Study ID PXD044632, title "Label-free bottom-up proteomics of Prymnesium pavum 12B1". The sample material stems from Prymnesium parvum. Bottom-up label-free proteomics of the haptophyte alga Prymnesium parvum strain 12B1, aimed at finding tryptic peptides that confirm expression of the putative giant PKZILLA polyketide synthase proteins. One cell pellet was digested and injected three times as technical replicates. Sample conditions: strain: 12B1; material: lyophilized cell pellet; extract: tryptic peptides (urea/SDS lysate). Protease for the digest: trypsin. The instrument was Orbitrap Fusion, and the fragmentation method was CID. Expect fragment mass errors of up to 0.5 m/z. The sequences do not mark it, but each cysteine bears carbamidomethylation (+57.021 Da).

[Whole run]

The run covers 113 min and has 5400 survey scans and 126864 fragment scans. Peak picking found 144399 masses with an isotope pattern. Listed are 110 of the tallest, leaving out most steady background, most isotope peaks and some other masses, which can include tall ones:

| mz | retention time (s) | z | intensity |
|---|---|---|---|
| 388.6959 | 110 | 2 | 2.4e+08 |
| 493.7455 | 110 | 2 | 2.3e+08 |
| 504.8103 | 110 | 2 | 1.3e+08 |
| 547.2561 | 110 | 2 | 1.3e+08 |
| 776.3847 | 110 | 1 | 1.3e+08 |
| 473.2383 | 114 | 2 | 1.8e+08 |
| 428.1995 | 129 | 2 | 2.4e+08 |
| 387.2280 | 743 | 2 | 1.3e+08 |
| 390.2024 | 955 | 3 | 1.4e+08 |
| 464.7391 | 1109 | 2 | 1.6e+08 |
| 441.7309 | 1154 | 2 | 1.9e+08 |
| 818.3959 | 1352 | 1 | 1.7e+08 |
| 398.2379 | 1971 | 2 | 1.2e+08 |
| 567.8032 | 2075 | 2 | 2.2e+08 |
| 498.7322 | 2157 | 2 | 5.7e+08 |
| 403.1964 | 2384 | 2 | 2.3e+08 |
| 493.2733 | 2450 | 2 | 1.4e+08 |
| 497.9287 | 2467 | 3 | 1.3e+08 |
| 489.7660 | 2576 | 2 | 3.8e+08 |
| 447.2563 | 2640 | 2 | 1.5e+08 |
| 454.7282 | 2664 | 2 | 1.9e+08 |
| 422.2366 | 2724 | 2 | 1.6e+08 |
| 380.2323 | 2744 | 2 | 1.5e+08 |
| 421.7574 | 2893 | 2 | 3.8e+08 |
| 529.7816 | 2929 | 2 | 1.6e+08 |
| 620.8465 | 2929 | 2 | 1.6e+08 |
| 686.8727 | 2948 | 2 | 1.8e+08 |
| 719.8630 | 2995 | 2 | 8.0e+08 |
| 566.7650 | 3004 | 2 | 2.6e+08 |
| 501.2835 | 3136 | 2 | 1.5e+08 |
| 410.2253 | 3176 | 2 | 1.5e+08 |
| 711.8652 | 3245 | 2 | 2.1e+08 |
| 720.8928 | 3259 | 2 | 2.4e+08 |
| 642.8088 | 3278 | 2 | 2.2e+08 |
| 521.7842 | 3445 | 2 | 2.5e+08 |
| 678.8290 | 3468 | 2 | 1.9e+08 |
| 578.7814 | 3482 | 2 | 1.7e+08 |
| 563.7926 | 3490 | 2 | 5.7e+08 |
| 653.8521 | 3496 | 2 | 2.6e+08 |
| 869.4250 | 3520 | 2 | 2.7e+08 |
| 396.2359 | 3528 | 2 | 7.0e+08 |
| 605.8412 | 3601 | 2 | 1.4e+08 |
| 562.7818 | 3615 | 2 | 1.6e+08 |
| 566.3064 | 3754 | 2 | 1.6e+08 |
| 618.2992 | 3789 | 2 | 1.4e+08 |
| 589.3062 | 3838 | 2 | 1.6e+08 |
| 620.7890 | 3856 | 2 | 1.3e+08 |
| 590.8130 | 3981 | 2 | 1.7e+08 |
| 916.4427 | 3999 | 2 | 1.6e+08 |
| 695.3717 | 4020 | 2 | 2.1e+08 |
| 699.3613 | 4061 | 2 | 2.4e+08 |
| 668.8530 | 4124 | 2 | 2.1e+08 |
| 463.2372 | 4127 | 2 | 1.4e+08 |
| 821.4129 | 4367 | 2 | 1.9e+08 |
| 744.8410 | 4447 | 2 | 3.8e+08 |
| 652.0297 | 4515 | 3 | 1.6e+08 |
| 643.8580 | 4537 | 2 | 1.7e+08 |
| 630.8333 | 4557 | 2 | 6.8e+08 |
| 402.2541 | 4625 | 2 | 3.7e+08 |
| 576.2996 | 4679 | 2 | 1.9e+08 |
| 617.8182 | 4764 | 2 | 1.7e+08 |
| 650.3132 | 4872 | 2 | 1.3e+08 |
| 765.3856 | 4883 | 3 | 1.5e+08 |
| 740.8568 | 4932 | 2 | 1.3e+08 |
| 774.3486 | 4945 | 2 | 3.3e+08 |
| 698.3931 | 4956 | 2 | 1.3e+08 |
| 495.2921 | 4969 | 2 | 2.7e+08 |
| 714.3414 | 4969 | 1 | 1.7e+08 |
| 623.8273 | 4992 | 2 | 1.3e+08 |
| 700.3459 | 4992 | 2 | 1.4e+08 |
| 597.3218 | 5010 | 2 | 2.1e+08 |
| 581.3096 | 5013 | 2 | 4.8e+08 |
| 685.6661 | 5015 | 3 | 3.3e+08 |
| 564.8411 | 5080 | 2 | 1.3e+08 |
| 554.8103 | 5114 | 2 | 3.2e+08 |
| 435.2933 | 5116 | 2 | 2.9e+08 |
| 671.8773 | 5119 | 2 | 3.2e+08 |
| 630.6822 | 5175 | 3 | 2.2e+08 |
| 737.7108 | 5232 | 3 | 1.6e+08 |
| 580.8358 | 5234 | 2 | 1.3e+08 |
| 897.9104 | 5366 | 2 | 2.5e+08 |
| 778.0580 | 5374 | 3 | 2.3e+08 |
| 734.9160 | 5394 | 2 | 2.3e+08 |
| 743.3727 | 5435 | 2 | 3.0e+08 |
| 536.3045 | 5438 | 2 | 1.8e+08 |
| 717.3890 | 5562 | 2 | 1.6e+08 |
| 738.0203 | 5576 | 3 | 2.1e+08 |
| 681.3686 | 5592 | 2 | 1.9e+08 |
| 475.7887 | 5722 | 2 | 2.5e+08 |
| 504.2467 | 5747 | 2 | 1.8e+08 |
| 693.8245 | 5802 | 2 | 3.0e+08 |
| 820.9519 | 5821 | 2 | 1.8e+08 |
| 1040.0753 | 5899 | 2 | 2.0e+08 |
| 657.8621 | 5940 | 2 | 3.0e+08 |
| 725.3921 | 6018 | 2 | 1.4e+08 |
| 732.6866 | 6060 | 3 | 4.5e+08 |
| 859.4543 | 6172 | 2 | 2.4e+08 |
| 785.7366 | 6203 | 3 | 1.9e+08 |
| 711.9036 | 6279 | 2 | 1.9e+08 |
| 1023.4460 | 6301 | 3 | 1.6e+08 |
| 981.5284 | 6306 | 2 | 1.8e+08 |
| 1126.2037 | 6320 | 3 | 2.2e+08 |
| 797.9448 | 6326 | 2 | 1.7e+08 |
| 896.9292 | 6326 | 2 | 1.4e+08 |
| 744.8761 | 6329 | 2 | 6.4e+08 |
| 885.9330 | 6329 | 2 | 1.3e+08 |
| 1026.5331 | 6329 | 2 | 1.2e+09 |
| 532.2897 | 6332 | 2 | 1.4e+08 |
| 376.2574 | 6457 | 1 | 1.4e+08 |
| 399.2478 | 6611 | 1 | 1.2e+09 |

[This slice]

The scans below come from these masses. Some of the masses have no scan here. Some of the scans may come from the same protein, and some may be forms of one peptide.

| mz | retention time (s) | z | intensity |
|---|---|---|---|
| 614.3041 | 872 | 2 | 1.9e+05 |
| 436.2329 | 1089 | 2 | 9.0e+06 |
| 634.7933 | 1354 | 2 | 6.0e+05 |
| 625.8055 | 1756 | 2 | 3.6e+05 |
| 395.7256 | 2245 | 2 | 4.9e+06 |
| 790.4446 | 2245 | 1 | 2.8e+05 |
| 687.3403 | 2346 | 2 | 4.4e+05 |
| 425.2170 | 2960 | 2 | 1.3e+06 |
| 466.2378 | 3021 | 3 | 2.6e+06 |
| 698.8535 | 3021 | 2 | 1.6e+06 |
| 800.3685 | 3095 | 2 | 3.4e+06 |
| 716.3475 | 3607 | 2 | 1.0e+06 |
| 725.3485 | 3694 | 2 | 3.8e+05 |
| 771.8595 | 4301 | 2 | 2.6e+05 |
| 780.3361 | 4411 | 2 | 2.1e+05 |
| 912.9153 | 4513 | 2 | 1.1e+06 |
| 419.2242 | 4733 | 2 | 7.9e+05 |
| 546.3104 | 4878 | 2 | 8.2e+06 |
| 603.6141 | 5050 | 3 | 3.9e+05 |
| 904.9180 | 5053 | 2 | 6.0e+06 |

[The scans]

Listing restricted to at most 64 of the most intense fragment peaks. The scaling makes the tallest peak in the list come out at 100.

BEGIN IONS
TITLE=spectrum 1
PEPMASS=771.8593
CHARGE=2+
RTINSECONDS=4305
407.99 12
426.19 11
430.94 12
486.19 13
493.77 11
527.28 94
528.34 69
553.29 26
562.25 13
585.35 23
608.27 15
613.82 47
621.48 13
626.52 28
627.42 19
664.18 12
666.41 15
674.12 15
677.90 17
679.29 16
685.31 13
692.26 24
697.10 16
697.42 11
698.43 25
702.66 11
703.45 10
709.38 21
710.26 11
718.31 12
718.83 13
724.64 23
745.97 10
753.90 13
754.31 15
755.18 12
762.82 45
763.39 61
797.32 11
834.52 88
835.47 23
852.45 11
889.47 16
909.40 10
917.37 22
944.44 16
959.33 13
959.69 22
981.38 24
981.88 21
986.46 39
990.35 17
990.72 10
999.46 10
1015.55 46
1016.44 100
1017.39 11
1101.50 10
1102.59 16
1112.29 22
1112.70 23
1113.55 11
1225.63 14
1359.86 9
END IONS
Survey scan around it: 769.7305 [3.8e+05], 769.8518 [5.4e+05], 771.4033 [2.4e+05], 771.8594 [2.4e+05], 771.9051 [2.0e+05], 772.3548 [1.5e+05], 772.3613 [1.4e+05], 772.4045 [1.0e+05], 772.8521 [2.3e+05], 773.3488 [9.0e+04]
Interpretation: STEIMM[Oxidation]PALSSTMK (prob. 0.99)
Source protein: Dihydrolipoamide acetyltransferase component of pyruvate dehydrogenase complex (AB1Y20_011740, A0AB34II98)
Fragment matches:
m/z 553.29: y5
m/z 562.25: b5
m/z 666.41: y6
m/z 677.90: y12 2+
m/z 709.38: b6
m/z 710.26: b6 isotope
m/z 762.82: precursor-H2O 2+
m/z 834.52: y8
m/z 835.47: y8 isotope
m/z 981.38: y9
m/z 990.35: b9
m/z 1112.70: y10
m/z 1113.55: y10 isotope
m/z 1225.63: y11

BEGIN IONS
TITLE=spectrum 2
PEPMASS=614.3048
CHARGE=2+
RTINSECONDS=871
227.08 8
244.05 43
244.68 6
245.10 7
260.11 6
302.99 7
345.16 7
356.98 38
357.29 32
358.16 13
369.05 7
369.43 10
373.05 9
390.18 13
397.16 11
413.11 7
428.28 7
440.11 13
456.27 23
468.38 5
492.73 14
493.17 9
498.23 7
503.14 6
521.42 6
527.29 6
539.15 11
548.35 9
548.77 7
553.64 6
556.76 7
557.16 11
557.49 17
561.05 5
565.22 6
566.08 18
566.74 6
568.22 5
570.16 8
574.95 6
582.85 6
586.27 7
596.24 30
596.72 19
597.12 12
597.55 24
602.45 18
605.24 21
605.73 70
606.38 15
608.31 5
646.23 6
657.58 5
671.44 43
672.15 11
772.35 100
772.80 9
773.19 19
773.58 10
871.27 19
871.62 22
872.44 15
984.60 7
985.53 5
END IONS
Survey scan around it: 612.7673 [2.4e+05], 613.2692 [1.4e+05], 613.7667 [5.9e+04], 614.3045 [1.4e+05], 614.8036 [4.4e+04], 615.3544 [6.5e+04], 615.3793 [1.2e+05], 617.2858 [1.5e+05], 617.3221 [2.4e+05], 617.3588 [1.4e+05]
Interpretation: DQLVTGSHSQR (prob. 0.99)
Source protein: Phosphatidylinositol 3-kinase (AB1Y20_003170, A0AB34JDJ2)
Fragment matches:
m/z 227.08: b2-NH3
m/z 244.05: b2
m/z 302.99: y2
m/z 356.98: b3
m/z 390.18: y3
m/z 428.28: a4
m/z 456.27: b4
m/z 492.73: y9 2+
m/z 527.29: y4
m/z 539.15: b5-H2O
m/z 556.76: y10 2+
m/z 586.27: a6
m/z 596.24: b6-H2O or y5-H2O
m/z 605.73: precursor-H2O 2+
m/z 671.44: y6
m/z 772.35: y7
m/z 871.62: y8
m/z 872.44: y8 isotope
m/z 984.60: y9
m/z 985.53: y9 isotope

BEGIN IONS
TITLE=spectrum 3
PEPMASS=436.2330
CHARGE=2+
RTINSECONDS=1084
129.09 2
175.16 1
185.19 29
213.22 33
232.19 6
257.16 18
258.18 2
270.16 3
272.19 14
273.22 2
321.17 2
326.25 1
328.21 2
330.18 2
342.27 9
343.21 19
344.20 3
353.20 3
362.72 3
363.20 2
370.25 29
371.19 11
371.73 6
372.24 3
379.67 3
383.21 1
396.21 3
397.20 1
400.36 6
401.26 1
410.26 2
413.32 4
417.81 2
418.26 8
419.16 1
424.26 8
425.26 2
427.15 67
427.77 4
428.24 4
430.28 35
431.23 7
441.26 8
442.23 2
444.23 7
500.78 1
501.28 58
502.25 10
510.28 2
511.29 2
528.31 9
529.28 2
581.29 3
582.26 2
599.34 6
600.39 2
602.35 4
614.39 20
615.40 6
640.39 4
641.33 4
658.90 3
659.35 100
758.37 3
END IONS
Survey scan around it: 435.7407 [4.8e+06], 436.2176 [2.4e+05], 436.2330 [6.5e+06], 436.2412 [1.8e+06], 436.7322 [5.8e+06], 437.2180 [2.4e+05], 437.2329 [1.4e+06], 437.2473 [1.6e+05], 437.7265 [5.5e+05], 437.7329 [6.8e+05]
Interpretation: IVGTGPDGR (prob. 0.99)
Source protein: Dihydrolipoamide acetyltransferase component of pyruvate dehydrogenase complex (AB1Y20_011740, A0AB34II98)
Fragment matches:
m/z 175.16: y1
m/z 185.19: a2
m/z 213.22: b2
m/z 232.19: y2
m/z 270.16: b3
m/z 353.20: b4-H2O
m/z 410.26: b5-H2O
m/z 427.15: precursor-H2O 2+
m/z 444.23: y4
m/z 501.28: y5
m/z 502.25: y5 isotope
m/z 602.35: y6
m/z 640.39: b7
m/z 659.35: y7
m/z 758.37: y8

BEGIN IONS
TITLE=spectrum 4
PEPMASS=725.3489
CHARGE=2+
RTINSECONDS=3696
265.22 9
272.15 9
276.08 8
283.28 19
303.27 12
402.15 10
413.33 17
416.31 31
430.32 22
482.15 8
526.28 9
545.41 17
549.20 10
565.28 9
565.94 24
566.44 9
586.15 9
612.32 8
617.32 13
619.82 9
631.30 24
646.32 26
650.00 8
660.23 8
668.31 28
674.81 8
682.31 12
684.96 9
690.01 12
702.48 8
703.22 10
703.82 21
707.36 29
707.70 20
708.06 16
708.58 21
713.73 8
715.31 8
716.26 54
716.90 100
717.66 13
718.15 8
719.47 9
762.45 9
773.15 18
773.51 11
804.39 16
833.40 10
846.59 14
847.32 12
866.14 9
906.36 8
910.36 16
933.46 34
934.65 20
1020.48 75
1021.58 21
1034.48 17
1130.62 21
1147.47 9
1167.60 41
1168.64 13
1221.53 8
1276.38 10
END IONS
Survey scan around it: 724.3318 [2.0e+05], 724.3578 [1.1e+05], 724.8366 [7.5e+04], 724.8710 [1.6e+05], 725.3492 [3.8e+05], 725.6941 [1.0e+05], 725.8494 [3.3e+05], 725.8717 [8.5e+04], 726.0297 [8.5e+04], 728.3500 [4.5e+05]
Interpretation: NPAFSSEATELQR (prob. 0.99)
Source protein: Saposin B-type domain-containing protein (AB1Y20_002731, A0AB34JCL8)
Fragment matches:
m/z 265.22: b3-H2O
m/z 283.28: b3
m/z 303.27: y2
m/z 402.15: a4
m/z 416.31: y3
m/z 430.32: b4
m/z 545.41: y4
m/z 619.82: y11 2+
m/z 646.32: y5
m/z 715.31: b7-H2O
m/z 716.26: precursor-H2O 2+
m/z 804.39: b8
m/z 846.59: y7
m/z 933.46: y8
m/z 934.65: y8 isotope
m/z 1020.48: y9
m/z 1021.58: y9 isotope
m/z 1034.48: b10
m/z 1130.62: b11-NH3
m/z 1147.47: b11
m/z 1167.60: y10
m/z 1168.64: y10 isotope
m/z 1221.53: y11-NH3

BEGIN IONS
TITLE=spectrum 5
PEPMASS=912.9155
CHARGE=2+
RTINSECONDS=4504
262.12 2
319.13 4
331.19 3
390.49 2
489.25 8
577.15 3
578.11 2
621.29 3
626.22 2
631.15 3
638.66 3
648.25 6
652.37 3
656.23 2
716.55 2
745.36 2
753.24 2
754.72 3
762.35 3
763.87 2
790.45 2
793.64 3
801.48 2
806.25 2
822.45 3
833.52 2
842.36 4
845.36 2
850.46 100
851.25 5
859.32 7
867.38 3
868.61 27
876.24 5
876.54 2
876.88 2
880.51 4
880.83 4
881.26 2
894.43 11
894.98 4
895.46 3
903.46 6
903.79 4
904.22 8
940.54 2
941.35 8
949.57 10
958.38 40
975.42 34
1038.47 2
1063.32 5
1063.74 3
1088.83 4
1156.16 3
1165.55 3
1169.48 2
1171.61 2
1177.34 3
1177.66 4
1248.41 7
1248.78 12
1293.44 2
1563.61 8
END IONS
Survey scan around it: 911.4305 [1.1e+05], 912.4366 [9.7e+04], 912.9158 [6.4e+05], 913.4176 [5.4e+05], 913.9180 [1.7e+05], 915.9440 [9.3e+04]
Interpretation: NM[Oxidation]EWANNVPTYQVSR (prob. 0.98)
Source protein: Dihydrolipoamide acetyltransferase component of pyruvate dehydrogenase complex (AB1Y20_011740, A0AB34II98)
Fragment matches:
m/z 489.25: y4
m/z 577.15: b4
m/z 631.15: b5-NH3
m/z 648.25: b5
m/z 652.37: y5
m/z 745.36: b6-NH3
m/z 753.24: y6
m/z 762.35: b6
m/z 833.52: y7-NH3
m/z 850.46: y7
m/z 859.32: b7-NH3
m/z 876.24: b7
m/z 949.57: y8
m/z 958.38: b8-NH3
m/z 975.42: b8
m/z 1063.74: y9
m/z 1177.66: y10
m/z 1248.78: y11

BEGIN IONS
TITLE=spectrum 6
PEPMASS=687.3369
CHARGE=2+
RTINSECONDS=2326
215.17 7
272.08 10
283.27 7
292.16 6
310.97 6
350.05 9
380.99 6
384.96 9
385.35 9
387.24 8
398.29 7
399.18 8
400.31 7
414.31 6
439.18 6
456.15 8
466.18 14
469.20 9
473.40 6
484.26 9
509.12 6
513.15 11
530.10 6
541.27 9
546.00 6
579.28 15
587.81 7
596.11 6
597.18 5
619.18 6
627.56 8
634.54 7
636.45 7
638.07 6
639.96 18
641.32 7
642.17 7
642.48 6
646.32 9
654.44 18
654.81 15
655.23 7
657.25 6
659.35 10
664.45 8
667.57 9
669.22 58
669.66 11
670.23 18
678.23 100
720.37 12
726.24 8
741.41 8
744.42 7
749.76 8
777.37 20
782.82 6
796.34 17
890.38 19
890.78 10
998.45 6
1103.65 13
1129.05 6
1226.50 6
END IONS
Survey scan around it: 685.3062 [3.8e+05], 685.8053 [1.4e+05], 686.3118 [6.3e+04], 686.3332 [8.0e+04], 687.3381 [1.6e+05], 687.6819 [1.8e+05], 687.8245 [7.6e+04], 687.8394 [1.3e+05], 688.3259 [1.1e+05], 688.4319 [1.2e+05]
Interpretation: GAAAGGVIGSAEGGGSR (prob. 0.99)
Source protein: alpha-1,3-mannosyl-glycoprotein 2-beta-N-acetylglucosaminyltransferase (AB1Y20_002921, A0AB34JCB5)
Fragment matches:
m/z 385.35: b6
m/z 466.18: b7-H2O
m/z 484.26: b7
m/z 587.81: y14 2+
m/z 636.45: b9-H2O
m/z 654.44: b9
m/z 678.23: precursor-H2O 2+
m/z 720.37: y8
m/z 741.41: b10
m/z 777.37: y9
m/z 890.38: y10
m/z 998.45: b13
m/z 1103.65: y13

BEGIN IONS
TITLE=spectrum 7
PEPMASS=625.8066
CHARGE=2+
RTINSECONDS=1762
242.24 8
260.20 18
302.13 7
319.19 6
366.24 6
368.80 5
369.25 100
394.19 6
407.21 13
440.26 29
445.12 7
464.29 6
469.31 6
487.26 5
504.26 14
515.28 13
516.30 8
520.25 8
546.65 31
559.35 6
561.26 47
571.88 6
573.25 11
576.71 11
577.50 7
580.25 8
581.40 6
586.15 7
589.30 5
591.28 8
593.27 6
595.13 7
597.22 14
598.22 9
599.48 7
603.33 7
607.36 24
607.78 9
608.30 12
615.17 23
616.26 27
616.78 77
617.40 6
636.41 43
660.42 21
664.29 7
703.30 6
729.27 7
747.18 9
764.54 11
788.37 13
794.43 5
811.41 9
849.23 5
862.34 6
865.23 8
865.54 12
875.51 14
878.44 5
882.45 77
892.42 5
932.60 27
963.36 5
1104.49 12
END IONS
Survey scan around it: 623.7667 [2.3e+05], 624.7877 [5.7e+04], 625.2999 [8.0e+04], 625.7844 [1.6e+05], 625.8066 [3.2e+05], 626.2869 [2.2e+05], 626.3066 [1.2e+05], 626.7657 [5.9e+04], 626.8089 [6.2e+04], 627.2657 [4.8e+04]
Interpretation: ADDANQPVAPPR (prob. 0.99)
Source protein: DUF1995 domain-containing protein (AB1Y20_021081, A0AB34JKI4)
Fragment matches:
m/z 302.13: b3
m/z 369.25: y3
m/z 440.26: y4
m/z 469.31: b5-H2O
m/z 487.26: b5
m/z 597.22: b6-H2O
m/z 615.17: b6
m/z 616.78: precursor-H2O 2+
m/z 636.41: y6
m/z 764.54: y7
m/z 794.43: b8-NH3
m/z 811.41: b8
m/z 878.44: y8
m/z 882.45: b9
m/z 932.60: y9-NH3

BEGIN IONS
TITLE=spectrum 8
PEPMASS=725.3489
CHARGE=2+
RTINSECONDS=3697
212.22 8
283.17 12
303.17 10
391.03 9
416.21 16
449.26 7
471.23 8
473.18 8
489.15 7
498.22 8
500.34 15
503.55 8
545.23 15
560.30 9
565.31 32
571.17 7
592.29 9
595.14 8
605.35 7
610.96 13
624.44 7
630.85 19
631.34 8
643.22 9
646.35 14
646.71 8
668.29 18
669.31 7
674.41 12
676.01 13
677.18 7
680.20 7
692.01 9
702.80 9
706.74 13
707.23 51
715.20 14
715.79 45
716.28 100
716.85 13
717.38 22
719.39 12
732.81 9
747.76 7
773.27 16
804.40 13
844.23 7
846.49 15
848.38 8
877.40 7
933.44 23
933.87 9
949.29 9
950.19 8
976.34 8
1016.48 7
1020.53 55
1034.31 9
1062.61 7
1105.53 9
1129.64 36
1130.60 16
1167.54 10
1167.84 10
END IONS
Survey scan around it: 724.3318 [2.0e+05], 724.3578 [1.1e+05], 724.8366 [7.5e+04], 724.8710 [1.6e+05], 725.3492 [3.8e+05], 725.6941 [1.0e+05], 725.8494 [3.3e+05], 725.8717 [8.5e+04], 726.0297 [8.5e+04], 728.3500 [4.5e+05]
Same precursor as scan 4 and at about the same time. Shared peaks include that scan's y2, y3, y4, y5, y7, y8, y9 and y10.
Interpretation: NPAFSSEATELQR (prob. 0.99)
Source protein: Saposin B-type domain-containing protein (AB1Y20_002731, A0AB34JCL8)
Fragment matches:
m/z 212.22: b2
m/z 283.17: b3
m/z 303.17: y2
m/z 416.21: y3
m/z 489.15: a5
m/z 500.34: b5-NH3
m/z 545.23: y4
m/z 610.96: y11-H2O 2+
m/z 646.35: y5
m/z 668.29: y12 2+
m/z 716.28: precursor-H2O 2+
m/z 717.38: y6
m/z 804.40: b8
m/z 846.49: y7
m/z 877.40: a9
m/z 933.44: y8
m/z 1016.48: b10-H2O
m/z 1020.53: y9
m/z 1034.31: b10
m/z 1167.54: y10

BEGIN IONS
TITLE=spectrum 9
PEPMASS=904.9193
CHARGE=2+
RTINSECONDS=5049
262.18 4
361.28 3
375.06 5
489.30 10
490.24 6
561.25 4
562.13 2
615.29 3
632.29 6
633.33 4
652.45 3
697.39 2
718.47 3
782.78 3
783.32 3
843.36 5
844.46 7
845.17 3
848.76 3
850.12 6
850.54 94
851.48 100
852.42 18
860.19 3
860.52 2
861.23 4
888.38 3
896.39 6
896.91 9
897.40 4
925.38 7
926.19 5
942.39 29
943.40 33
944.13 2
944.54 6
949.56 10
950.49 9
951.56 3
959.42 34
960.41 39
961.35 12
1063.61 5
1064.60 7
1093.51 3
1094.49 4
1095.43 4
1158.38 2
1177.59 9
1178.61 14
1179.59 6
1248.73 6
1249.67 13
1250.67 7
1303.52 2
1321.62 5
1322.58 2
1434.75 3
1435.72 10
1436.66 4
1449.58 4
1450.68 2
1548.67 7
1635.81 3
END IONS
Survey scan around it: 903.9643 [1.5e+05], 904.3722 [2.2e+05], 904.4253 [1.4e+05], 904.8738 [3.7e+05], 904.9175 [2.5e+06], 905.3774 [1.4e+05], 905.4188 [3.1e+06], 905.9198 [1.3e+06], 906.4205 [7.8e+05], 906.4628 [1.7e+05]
Compared with scan 5, this peptide measures about 15.99 Da lighter. Recurring here: that scan's y4, y5, y7, y8, y9, y10 and y11. Moved by the same mass: scan 5's b4 to 561.25, b5 to 632.29, b8 to 959.42.
Interpretation: NMEWANNVPTYQVSR (prob. 0.99)
Source protein: Dihydrolipoamide acetyltransferase component of pyruvate dehydrogenase complex (AB1Y20_011740, A0AB34II98)
Fragment matches:
m/z 262.18: y2
m/z 361.28: y3
m/z 375.06: b3
m/z 489.30: y4
m/z 561.25: b4
m/z 615.29: b5-NH3
m/z 632.29: b5
m/z 652.45: y5
m/z 843.36: b7-NH3
m/z 850.54: y7
m/z 896.91: precursor-NH3 2+
m/z 942.39: b8-NH3
m/z 949.56: y8
m/z 959.42: b8
m/z 1063.61: y9
m/z 1177.59: y10
m/z 1248.73: y11
m/z 1303.52: b11-NH3
m/z 1434.75: y12

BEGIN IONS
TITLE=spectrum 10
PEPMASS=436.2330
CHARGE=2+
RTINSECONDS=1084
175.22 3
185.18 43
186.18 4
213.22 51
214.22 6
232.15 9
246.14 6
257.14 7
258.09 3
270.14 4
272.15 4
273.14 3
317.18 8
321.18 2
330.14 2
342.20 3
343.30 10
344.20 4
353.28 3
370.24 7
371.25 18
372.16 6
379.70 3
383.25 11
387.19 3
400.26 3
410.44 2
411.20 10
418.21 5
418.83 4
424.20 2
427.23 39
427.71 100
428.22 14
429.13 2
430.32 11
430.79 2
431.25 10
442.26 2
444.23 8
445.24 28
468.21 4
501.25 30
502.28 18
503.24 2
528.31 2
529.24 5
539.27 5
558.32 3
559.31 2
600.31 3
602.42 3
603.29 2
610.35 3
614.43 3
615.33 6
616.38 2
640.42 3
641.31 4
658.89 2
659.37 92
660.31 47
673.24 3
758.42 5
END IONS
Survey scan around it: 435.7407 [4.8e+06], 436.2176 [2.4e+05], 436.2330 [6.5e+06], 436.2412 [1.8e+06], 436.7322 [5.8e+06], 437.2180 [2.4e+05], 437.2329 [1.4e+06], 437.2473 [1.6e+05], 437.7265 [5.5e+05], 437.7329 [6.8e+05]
The same precursor as scan 3 and at about the same time. Recurring here: scan 3's b3, b7, y1, y2, y4, y5, y7 and y8.
Interpretation: IVGTGPDGR (prob. 0.99)
Source protein: Dihydrolipoamide acetyltransferase component of pyruvate dehydrogenase complex (AB1Y20_011740, A0AB34II98)
Fragment matches:
m/z 175.22: y1
m/z 185.18: a2
m/z 213.22: b2
m/z 232.15: y2
m/z 270.14: b3
m/z 353.28: b4-H2O
m/z 371.25: b4
m/z 372.16: b4 isotope
m/z 400.26: a5
m/z 427.71: precursor-H2O 2+
m/z 444.23: y4
m/z 501.25: y5
m/z 640.42: b7
m/z 641.31: y7-H2O
m/z 659.37: y7
m/z 660.31: y7 isotope
m/z 758.42: y8

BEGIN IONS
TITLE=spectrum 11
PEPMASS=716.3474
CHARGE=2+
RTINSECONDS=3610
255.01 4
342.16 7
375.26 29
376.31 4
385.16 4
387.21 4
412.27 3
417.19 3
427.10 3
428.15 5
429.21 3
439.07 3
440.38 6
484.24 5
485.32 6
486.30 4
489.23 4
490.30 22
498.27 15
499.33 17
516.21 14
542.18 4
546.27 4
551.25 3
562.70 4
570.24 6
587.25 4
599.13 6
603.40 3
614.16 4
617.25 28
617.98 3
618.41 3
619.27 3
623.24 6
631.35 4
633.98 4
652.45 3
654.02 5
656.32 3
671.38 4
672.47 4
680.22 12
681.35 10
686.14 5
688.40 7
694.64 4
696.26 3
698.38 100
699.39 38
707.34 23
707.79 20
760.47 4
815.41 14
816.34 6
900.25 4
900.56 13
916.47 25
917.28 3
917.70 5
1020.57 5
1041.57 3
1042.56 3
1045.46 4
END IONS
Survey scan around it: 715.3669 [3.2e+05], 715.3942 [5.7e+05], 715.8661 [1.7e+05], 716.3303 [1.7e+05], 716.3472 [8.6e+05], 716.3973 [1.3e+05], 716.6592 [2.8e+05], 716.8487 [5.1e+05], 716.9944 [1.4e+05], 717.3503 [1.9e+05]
Interpretation: AVDTETVPEDLSR (prob. 0.98)
Source protein: Phosphatidylinositol 3-kinase (AB1Y20_003170, A0AB34JDJ2)
Fragment matches:
m/z 375.26: y3
m/z 376.31: y3 isotope
m/z 387.21: b4
m/z 490.30: y4
m/z 498.27: b5-H2O
m/z 516.21: b5
m/z 617.25: b6
m/z 619.27: y5
m/z 698.38: b7-H2O or y6-H2O
m/z 707.34: precursor-H2O 2+
m/z 815.41: y7
m/z 816.34: y7 isotope
m/z 916.47: y8
m/z 917.28: y8 isotope
m/z 1045.46: y9

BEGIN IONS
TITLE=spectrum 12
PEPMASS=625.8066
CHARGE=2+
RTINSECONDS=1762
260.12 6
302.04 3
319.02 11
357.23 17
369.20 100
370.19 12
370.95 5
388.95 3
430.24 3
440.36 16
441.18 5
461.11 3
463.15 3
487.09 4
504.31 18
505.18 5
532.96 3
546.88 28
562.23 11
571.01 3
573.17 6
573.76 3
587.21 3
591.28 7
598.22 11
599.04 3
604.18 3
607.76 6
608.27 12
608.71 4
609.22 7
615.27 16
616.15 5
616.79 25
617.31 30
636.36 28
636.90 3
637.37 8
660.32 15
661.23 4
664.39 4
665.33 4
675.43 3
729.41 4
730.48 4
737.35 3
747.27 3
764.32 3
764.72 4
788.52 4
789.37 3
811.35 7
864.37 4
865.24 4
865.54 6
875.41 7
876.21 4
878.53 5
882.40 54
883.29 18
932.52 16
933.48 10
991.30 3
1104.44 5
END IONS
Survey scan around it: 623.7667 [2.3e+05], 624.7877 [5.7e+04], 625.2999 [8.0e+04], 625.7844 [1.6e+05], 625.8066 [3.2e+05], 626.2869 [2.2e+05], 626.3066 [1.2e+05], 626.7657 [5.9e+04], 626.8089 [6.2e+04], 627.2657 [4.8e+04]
Same precursor as scan 7 and at about the same time. The peaks in common include that scan's b5, b6, b8, b9, y3, y4, y6 and y8.
Interpretation: ADDANQPVAPPR (prob. 0.99)
Source protein: DUF1995 domain-containing protein (AB1Y20_021081, A0AB34JKI4)
Fragment matches:
m/z 302.04: b3
m/z 319.02: y6 2+
m/z 369.20: y3
m/z 370.19: y3 isotope
m/z 440.36: y4
m/z 441.18: y4 isotope
m/z 487.09: b5
m/z 587.21: a6
m/z 598.22: b6-NH3
m/z 599.04: b6-NH3 isotope
m/z 615.27: b6
m/z 616.15: b6 isotope
m/z 616.79: precursor-H2O 2+
m/z 636.36: y6
m/z 811.35: b8
m/z 864.37: b9-H2O
m/z 878.53: y8
m/z 882.40: b9
m/z 883.29: b9 isotope
m/z 932.52: y9-NH3
m/z 933.48: y9-NH3 isotope

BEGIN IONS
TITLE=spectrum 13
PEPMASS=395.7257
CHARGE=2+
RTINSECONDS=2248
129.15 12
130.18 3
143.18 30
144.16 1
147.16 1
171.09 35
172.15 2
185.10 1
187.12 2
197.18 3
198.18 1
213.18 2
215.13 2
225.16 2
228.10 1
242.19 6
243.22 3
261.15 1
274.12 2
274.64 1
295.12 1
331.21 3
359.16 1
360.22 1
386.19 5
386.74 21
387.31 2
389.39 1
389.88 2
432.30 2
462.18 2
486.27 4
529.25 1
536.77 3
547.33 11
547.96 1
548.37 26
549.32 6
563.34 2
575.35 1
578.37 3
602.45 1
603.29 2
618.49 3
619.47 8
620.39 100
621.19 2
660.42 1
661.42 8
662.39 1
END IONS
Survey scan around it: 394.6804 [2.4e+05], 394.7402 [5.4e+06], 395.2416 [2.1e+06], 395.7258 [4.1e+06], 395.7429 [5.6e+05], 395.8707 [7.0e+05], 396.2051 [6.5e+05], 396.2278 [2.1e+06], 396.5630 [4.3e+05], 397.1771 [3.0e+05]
Interpretation: AVGMTLAK (prob. 0.99)
Source protein: Dihydrolipoamide acetyltransferase component of pyruvate dehydrogenase complex (AB1Y20_011740, A0AB34II98)
Fragment matches:
m/z 129.15: y1-H2O
m/z 143.18: a2
m/z 171.09: b2
m/z 331.21: y3
m/z 386.74: precursor-H2O 2+
m/z 563.34: y5
m/z 603.29: y6-NH3
m/z 620.39: y6

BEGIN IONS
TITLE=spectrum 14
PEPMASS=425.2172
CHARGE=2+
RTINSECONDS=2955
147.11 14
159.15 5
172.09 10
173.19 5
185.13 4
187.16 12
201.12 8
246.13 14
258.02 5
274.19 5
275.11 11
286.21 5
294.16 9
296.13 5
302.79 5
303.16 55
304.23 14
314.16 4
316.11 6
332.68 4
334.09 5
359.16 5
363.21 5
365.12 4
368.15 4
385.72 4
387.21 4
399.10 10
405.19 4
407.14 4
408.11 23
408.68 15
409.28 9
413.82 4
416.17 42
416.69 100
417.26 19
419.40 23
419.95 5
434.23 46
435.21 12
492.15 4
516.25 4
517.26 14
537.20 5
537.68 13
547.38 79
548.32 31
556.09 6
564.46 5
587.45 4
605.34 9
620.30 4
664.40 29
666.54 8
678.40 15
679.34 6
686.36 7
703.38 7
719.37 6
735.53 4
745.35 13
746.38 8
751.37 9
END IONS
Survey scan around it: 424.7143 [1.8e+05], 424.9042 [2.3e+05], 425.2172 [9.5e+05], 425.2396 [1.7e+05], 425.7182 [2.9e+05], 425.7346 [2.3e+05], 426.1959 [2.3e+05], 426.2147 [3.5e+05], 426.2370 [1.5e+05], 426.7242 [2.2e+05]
Interpretation: NGMIGMVK (prob. 0.99)
Source protein: Dihydrolipoamide acetyltransferase component of pyruvate dehydrogenase complex (AB1Y20_011740, A0AB34II98)
Fragment matches:
m/z 147.11: y1
m/z 172.09: b2
m/z 246.13: y2
m/z 274.19: y5 2+
m/z 275.11: a3
m/z 286.21: b3-NH3
m/z 303.16: b3
m/z 399.10: b4-NH3
m/z 416.69: precursor-H2O 2+
m/z 434.23: y4
m/z 435.21: y4 isotope
m/z 547.38: y5
m/z 548.32: y5 isotope
m/z 678.40: y6
m/z 679.34: y6 isotope
m/z 686.36: b7-NH3
m/z 703.38: b7

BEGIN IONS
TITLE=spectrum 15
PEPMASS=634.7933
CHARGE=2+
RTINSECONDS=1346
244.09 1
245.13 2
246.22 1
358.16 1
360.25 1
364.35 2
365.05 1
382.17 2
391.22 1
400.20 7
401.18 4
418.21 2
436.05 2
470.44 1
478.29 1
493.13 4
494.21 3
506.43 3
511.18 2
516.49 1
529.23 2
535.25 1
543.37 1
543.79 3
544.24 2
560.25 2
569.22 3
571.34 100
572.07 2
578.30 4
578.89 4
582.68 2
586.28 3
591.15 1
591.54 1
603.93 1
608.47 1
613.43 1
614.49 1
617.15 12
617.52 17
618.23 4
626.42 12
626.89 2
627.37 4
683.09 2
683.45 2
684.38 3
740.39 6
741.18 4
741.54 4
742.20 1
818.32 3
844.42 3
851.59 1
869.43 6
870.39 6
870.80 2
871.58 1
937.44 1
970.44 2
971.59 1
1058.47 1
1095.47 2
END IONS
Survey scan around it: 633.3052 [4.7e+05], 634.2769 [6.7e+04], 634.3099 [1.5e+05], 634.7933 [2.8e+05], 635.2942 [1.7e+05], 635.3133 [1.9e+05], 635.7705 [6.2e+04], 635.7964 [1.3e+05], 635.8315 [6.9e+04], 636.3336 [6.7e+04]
Interpretation: GGPSTEGGPEGPAR (prob. 0.90)
Source protein: Phosphatidylinositol 3-kinase (AB1Y20_003170, A0AB34JDJ2)
Fragment matches:
m/z 586.28: b7
m/z 683.45: y7

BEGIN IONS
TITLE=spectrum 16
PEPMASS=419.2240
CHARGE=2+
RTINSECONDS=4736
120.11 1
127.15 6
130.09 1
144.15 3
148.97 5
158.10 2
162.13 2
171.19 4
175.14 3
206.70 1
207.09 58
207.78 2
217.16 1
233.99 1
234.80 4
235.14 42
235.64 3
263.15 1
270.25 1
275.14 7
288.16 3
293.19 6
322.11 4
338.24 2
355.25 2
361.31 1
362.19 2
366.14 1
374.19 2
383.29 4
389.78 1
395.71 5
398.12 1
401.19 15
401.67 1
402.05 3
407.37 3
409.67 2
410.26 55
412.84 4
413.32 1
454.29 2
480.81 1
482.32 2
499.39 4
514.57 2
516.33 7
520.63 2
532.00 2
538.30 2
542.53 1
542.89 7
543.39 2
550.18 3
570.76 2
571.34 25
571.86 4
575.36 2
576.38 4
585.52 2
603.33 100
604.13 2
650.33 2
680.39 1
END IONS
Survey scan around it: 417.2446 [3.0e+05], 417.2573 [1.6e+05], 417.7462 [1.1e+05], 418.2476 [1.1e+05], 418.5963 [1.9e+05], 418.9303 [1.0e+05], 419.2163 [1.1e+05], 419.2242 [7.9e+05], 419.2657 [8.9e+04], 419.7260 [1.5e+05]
Interpretation: SFSDLLR (prob. 0.99)
Source protein: Phosphatidylinositol 3-kinase (AB1Y20_003170, A0AB34JDJ2)
Fragment matches:
m/z 175.14: y1
m/z 207.09: a2
m/z 235.14: b2
m/z 288.16: y2
m/z 322.11: b3
m/z 383.29: y3-H2O
m/z 401.19: y3
m/z 410.26: precursor-H2O 2+
m/z 516.33: y4
m/z 550.18: b5
m/z 603.33: y5

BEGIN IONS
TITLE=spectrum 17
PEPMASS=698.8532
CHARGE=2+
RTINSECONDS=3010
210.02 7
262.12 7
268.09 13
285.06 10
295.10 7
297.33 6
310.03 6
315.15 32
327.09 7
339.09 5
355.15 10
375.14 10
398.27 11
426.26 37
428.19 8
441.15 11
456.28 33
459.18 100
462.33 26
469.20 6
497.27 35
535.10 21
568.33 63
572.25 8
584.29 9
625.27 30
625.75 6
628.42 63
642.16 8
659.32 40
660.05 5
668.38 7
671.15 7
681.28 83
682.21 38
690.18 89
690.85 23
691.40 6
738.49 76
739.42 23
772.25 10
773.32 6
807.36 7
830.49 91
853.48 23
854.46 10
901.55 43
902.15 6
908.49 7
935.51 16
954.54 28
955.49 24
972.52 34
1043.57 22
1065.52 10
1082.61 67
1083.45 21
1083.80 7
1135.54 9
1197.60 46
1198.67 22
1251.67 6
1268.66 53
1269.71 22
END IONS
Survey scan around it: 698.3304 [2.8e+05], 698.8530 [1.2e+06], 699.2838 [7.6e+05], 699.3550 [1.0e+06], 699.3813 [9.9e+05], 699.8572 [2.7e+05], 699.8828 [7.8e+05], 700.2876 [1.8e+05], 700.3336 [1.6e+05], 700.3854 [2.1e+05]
Interpretation: KADQTDLYSLSR (prob. 0.99)
Source protein: Dihydrolipoamide acetyltransferase component of pyruvate dehydrogenase complex (AB1Y20_011740, A0AB34II98)
Fragment matches:
m/z 262.12: y2
m/z 297.33: b3-H2O
m/z 315.15: b3
m/z 375.14: y3
m/z 426.26: b4-NH3
m/z 462.33: y4
m/z 568.33: b10 2+
m/z 625.27: y5
m/z 659.32: b6
m/z 690.18: precursor-H2O 2+
m/z 738.49: y6
m/z 739.42: y6 isotope
m/z 853.48: y7
m/z 854.46: y7 isotope
m/z 935.51: b8
m/z 954.54: y8
m/z 1065.52: y9-NH3
m/z 1082.61: y9
m/z 1083.45: y9 isotope
m/z 1135.54: b10
m/z 1197.60: y10
m/z 1198.67: y10 isotope
m/z 1251.67: y11-NH3
m/z 1268.66: y11
m/z 1269.71: y11 isotope

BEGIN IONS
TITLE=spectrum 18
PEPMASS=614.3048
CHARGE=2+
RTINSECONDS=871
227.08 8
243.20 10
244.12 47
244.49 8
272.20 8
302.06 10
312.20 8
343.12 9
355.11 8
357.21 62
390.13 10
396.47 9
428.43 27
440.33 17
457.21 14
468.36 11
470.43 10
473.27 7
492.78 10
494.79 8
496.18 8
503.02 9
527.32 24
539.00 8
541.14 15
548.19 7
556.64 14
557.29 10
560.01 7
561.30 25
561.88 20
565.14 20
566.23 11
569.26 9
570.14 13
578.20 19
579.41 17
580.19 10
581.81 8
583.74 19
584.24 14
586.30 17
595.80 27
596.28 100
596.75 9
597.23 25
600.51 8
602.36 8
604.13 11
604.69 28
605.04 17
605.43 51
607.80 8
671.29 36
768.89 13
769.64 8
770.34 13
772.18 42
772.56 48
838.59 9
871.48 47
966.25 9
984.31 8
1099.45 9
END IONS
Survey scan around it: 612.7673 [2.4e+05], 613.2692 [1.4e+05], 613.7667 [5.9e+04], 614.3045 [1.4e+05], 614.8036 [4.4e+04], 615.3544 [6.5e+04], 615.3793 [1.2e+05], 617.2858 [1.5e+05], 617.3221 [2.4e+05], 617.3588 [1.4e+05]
The same precursor as scan 2 and at about the same time. The peaks in common include scan 2's b2, b3, y3, y4, y6, y7, y8 and y9 2+.
Interpretation: DQLVTGSHSQR (prob. 0.99)
Source protein: Phosphatidylinositol 3-kinase (AB1Y20_003170, A0AB34JDJ2)
Fragment matches:
m/z 227.08: b2-NH3
m/z 244.12: b2
m/z 357.21: b3
m/z 390.13: y3
m/z 492.78: y9 2+
m/z 527.32: y4
m/z 557.29: b5
m/z 596.28: b6-H2O or y5-H2O
m/z 605.43: precursor-H2O 2+
m/z 671.29: y6
m/z 772.56: y7
m/z 871.48: y8

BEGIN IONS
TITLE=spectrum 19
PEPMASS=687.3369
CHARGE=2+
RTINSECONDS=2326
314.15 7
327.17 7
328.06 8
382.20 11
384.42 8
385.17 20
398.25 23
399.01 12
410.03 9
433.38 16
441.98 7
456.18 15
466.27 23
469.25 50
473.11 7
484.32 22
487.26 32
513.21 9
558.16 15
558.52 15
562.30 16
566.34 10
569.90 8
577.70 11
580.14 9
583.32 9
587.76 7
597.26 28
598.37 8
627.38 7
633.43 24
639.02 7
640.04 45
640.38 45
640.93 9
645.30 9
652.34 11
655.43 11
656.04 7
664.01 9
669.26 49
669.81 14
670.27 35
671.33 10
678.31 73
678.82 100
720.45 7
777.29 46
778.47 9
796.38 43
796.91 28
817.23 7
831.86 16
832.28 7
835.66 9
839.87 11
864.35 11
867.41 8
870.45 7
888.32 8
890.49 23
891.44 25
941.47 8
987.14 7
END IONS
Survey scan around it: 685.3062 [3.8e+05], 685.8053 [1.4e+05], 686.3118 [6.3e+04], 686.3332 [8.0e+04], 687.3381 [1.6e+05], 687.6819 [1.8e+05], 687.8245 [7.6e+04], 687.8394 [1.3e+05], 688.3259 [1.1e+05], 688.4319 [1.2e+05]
The same precursor as scan 6 and at about the same time. The peaks in common include scan 6's b6, b7, y8, y9, y10 and y14 2+.
Interpretation: GAAAGGVIGSAEGGGSR (prob. 0.99)
Source protein: alpha-1,3-mannosyl-glycoprotein 2-beta-N-acetylglucosaminyltransferase (AB1Y20_002921, A0AB34JCB5)
Fragment matches:
m/z 328.06: b5
m/z 385.17: b6
m/z 433.38: y5
m/z 466.27: b7-H2O
m/z 484.32: b7
m/z 562.30: y6
m/z 587.76: y14 2+
m/z 597.26: b8
m/z 598.37: b8 isotope
m/z 633.43: y7
m/z 678.82: precursor-H2O 2+
m/z 720.45: y8
m/z 777.29: y9
m/z 778.47: y9 isotope
m/z 890.49: y10
m/z 941.47: b12

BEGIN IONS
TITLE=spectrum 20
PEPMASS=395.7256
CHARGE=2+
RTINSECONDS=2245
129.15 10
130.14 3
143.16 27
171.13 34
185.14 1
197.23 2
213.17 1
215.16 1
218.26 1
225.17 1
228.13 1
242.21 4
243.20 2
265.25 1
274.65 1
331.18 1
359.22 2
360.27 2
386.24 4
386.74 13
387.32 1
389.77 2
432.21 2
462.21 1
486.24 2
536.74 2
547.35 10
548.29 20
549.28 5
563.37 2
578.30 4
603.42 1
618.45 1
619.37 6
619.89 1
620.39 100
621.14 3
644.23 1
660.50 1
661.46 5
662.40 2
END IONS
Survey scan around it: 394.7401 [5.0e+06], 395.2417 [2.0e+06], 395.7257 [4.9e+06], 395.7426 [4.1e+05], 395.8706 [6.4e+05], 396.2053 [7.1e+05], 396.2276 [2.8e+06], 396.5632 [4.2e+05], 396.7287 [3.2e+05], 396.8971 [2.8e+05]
Interpretation: AVGMTLAK (prob. 0.99)
Source protein: Dihydrolipoamide acetyltransferase component of pyruvate dehydrogenase complex (AB1Y20_011740, A0AB34II98)
Fragment matches:
m/z 129.15: y1-H2O
m/z 143.16: a2
m/z 171.13: b2
m/z 386.74: precursor-H2O 2+
m/z 620.39: y6

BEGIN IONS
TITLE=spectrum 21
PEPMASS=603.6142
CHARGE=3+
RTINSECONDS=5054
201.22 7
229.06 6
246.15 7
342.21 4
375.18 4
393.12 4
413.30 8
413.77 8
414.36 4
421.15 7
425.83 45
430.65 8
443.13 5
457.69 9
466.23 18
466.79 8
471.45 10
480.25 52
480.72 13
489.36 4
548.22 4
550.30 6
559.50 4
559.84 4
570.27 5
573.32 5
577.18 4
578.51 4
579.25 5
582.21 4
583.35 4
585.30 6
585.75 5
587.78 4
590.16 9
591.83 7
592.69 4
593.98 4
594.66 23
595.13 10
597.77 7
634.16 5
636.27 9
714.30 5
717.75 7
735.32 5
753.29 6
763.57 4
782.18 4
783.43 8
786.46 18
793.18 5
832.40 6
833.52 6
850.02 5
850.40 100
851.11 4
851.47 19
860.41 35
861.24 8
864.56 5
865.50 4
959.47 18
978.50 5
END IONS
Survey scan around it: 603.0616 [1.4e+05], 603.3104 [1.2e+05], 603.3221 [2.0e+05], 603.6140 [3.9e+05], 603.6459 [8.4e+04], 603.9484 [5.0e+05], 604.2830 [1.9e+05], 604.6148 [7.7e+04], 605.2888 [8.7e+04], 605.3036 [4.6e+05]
The same neutral mass as scan 9, in a different charge state and at about the same time. The peaks in common include that scan's b3, b8, y4 and y7.
Interpretation: NMEWANNVPTYQVSR (prob. 0.90)
Source protein: Dihydrolipoamide acetyltransferase component of pyruvate dehydrogenase complex (AB1Y20_011740, A0AB34II98)
Fragment matches:
m/z 246.15: b2
m/z 375.18: b3
m/z 425.83: y7 2+
m/z 430.65: b7 2+
m/z 466.23: y8-H2O 2+
m/z 471.45: b8-H2O 2+ or y4-H2O
m/z 480.25: b8 2+
m/z 489.36: y4
m/z 850.40: y7
m/z 860.41: b7
m/z 861.24: b7 isotope
m/z 959.47: b8

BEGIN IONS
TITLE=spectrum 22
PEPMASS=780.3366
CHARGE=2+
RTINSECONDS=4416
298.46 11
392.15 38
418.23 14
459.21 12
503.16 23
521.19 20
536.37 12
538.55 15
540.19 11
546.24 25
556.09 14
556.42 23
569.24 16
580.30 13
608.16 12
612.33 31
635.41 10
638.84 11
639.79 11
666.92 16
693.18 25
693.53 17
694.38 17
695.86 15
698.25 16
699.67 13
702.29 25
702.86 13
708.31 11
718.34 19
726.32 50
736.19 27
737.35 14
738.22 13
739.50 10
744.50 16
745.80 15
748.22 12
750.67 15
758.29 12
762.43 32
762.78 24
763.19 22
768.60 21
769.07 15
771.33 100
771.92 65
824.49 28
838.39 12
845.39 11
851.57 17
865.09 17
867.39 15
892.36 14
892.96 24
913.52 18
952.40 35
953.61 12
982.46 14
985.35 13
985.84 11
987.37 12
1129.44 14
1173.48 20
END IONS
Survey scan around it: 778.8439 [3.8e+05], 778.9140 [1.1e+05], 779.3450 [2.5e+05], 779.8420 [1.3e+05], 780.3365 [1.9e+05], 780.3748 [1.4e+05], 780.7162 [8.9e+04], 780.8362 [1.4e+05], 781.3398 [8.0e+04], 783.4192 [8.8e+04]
Interpretation: GVACGYGAMFQGGER (prob. 0.99)
Source protein: Phosphatidylinositol 3-kinase (AB1Y20_003170, A0AB34JDJ2)
Fragment matches:
m/z 418.23: y4
m/z 546.24: y5
m/z 580.30: a6
m/z 608.16: b6
m/z 666.92: y12 2+
m/z 693.18: y6
m/z 702.29: y13 2+
m/z 718.34: b8-H2O
m/z 736.19: b8
m/z 737.35: b8 isotope
m/z 771.33: precursor-H2O 2+
m/z 824.49: y7
m/z 867.39: b9
m/z 952.40: y9

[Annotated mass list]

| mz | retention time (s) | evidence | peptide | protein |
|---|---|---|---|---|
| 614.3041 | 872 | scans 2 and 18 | DQLVTGSHSQR | Phosphatidylinositol 3-kinase (A0AB34JDJ2) |
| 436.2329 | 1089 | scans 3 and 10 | IVGTGPDGR | Dihydrolipoamide acetyltransferase component of pyruvate dehydrogenase complex (A0AB34II98) |
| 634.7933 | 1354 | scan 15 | GGPSTEGGPEGPAR | Phosphatidylinositol 3-kinase (A0AB34JDJ2) |
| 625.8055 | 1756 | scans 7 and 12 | ADDANQPVAPPR | DUF1995 domain-containing protein (A0AB34JKI4) |
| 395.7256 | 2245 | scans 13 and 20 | AVGMTLAK | Dihydrolipoamide acetyltransferase component of pyruvate dehydrogenase complex (A0AB34II98) |
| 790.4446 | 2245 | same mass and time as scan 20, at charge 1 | AVGMTLAK | Dihydrolipoamide acetyltransferase component of pyruvate dehydrogenase complex (A0AB34II98) |
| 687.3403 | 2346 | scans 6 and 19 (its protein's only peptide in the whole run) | GAAAGGVIGSAEGGGSR | alpha-1,3-mannosyl-glycoprotein 2-beta-N-acetylglucosaminyltransferase (A0AB34JCB5) (rests on one peptide) |
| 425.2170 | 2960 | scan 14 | NGMIGMVK | Dihydrolipoamide acetyltransferase component of pyruvate dehydrogenase complex (A0AB34II98) |
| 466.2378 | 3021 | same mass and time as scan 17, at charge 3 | KADQTDLYSLSR | Dihydrolipoamide acetyltransferase component of pyruvate dehydrogenase complex (A0AB34II98) |
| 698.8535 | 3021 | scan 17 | KADQTDLYSLSR | Dihydrolipoamide acetyltransferase component of pyruvate dehydrogenase complex (A0AB34II98) |
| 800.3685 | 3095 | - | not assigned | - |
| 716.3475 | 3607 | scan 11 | AVDTETVPEDLSR | Phosphatidylinositol 3-kinase (A0AB34JDJ2) |
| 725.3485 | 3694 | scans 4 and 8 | NPAFSSEATELQR | Saposin B-type domain-containing protein (A0AB34JCL8) |
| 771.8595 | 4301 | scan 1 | STEIMM[Oxidation]PALSSTMK | Dihydrolipoamide acetyltransferase component of pyruvate dehydrogenase complex (A0AB34II98) |
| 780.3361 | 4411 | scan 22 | GVACGYGAMFQGGER | Phosphatidylinositol 3-kinase (A0AB34JDJ2) |
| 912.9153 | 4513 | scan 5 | NM[Oxidation]EWANNVPTYQVSR | Dihydrolipoamide acetyltransferase component of pyruvate dehydrogenase complex (A0AB34II98) |
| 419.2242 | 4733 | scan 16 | SFSDLLR | Phosphatidylinositol 3-kinase (A0AB34JDJ2) |
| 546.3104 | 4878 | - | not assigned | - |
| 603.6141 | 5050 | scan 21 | NMEWANNVPTYQVSR | Dihydrolipoamide acetyltransferase component of pyruvate dehydrogenase complex (A0AB34II98) |
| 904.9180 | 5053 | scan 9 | NMEWANNVPTYQVSR | Dihydrolipoamide acetyltransferase component of pyruvate dehydrogenase complex (A0AB34II98) |

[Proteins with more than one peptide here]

- Scans 1, 3, 5, 9, 10, 13, 14, 17, 20 and 21: 6 peptides of Dihydrolipoamide acetyltransferase component of pyruvate dehydrogenase complex (AB1Y20_011740, A0AB34II98). These scans cover residues 41-54, 295-303, 422-436, 464-471, 510-521 and 594-601 of its 639 residues.
- Scans 2, 11, 15, 16, 18 and 22: 5 peptides of Phosphatidylinositol 3-kinase (AB1Y20_003170, A0AB34JDJ2). These scans cover residues 388-400, 450-463, 549-563, 999-1005 and 1097-1107 of its 1696 residues.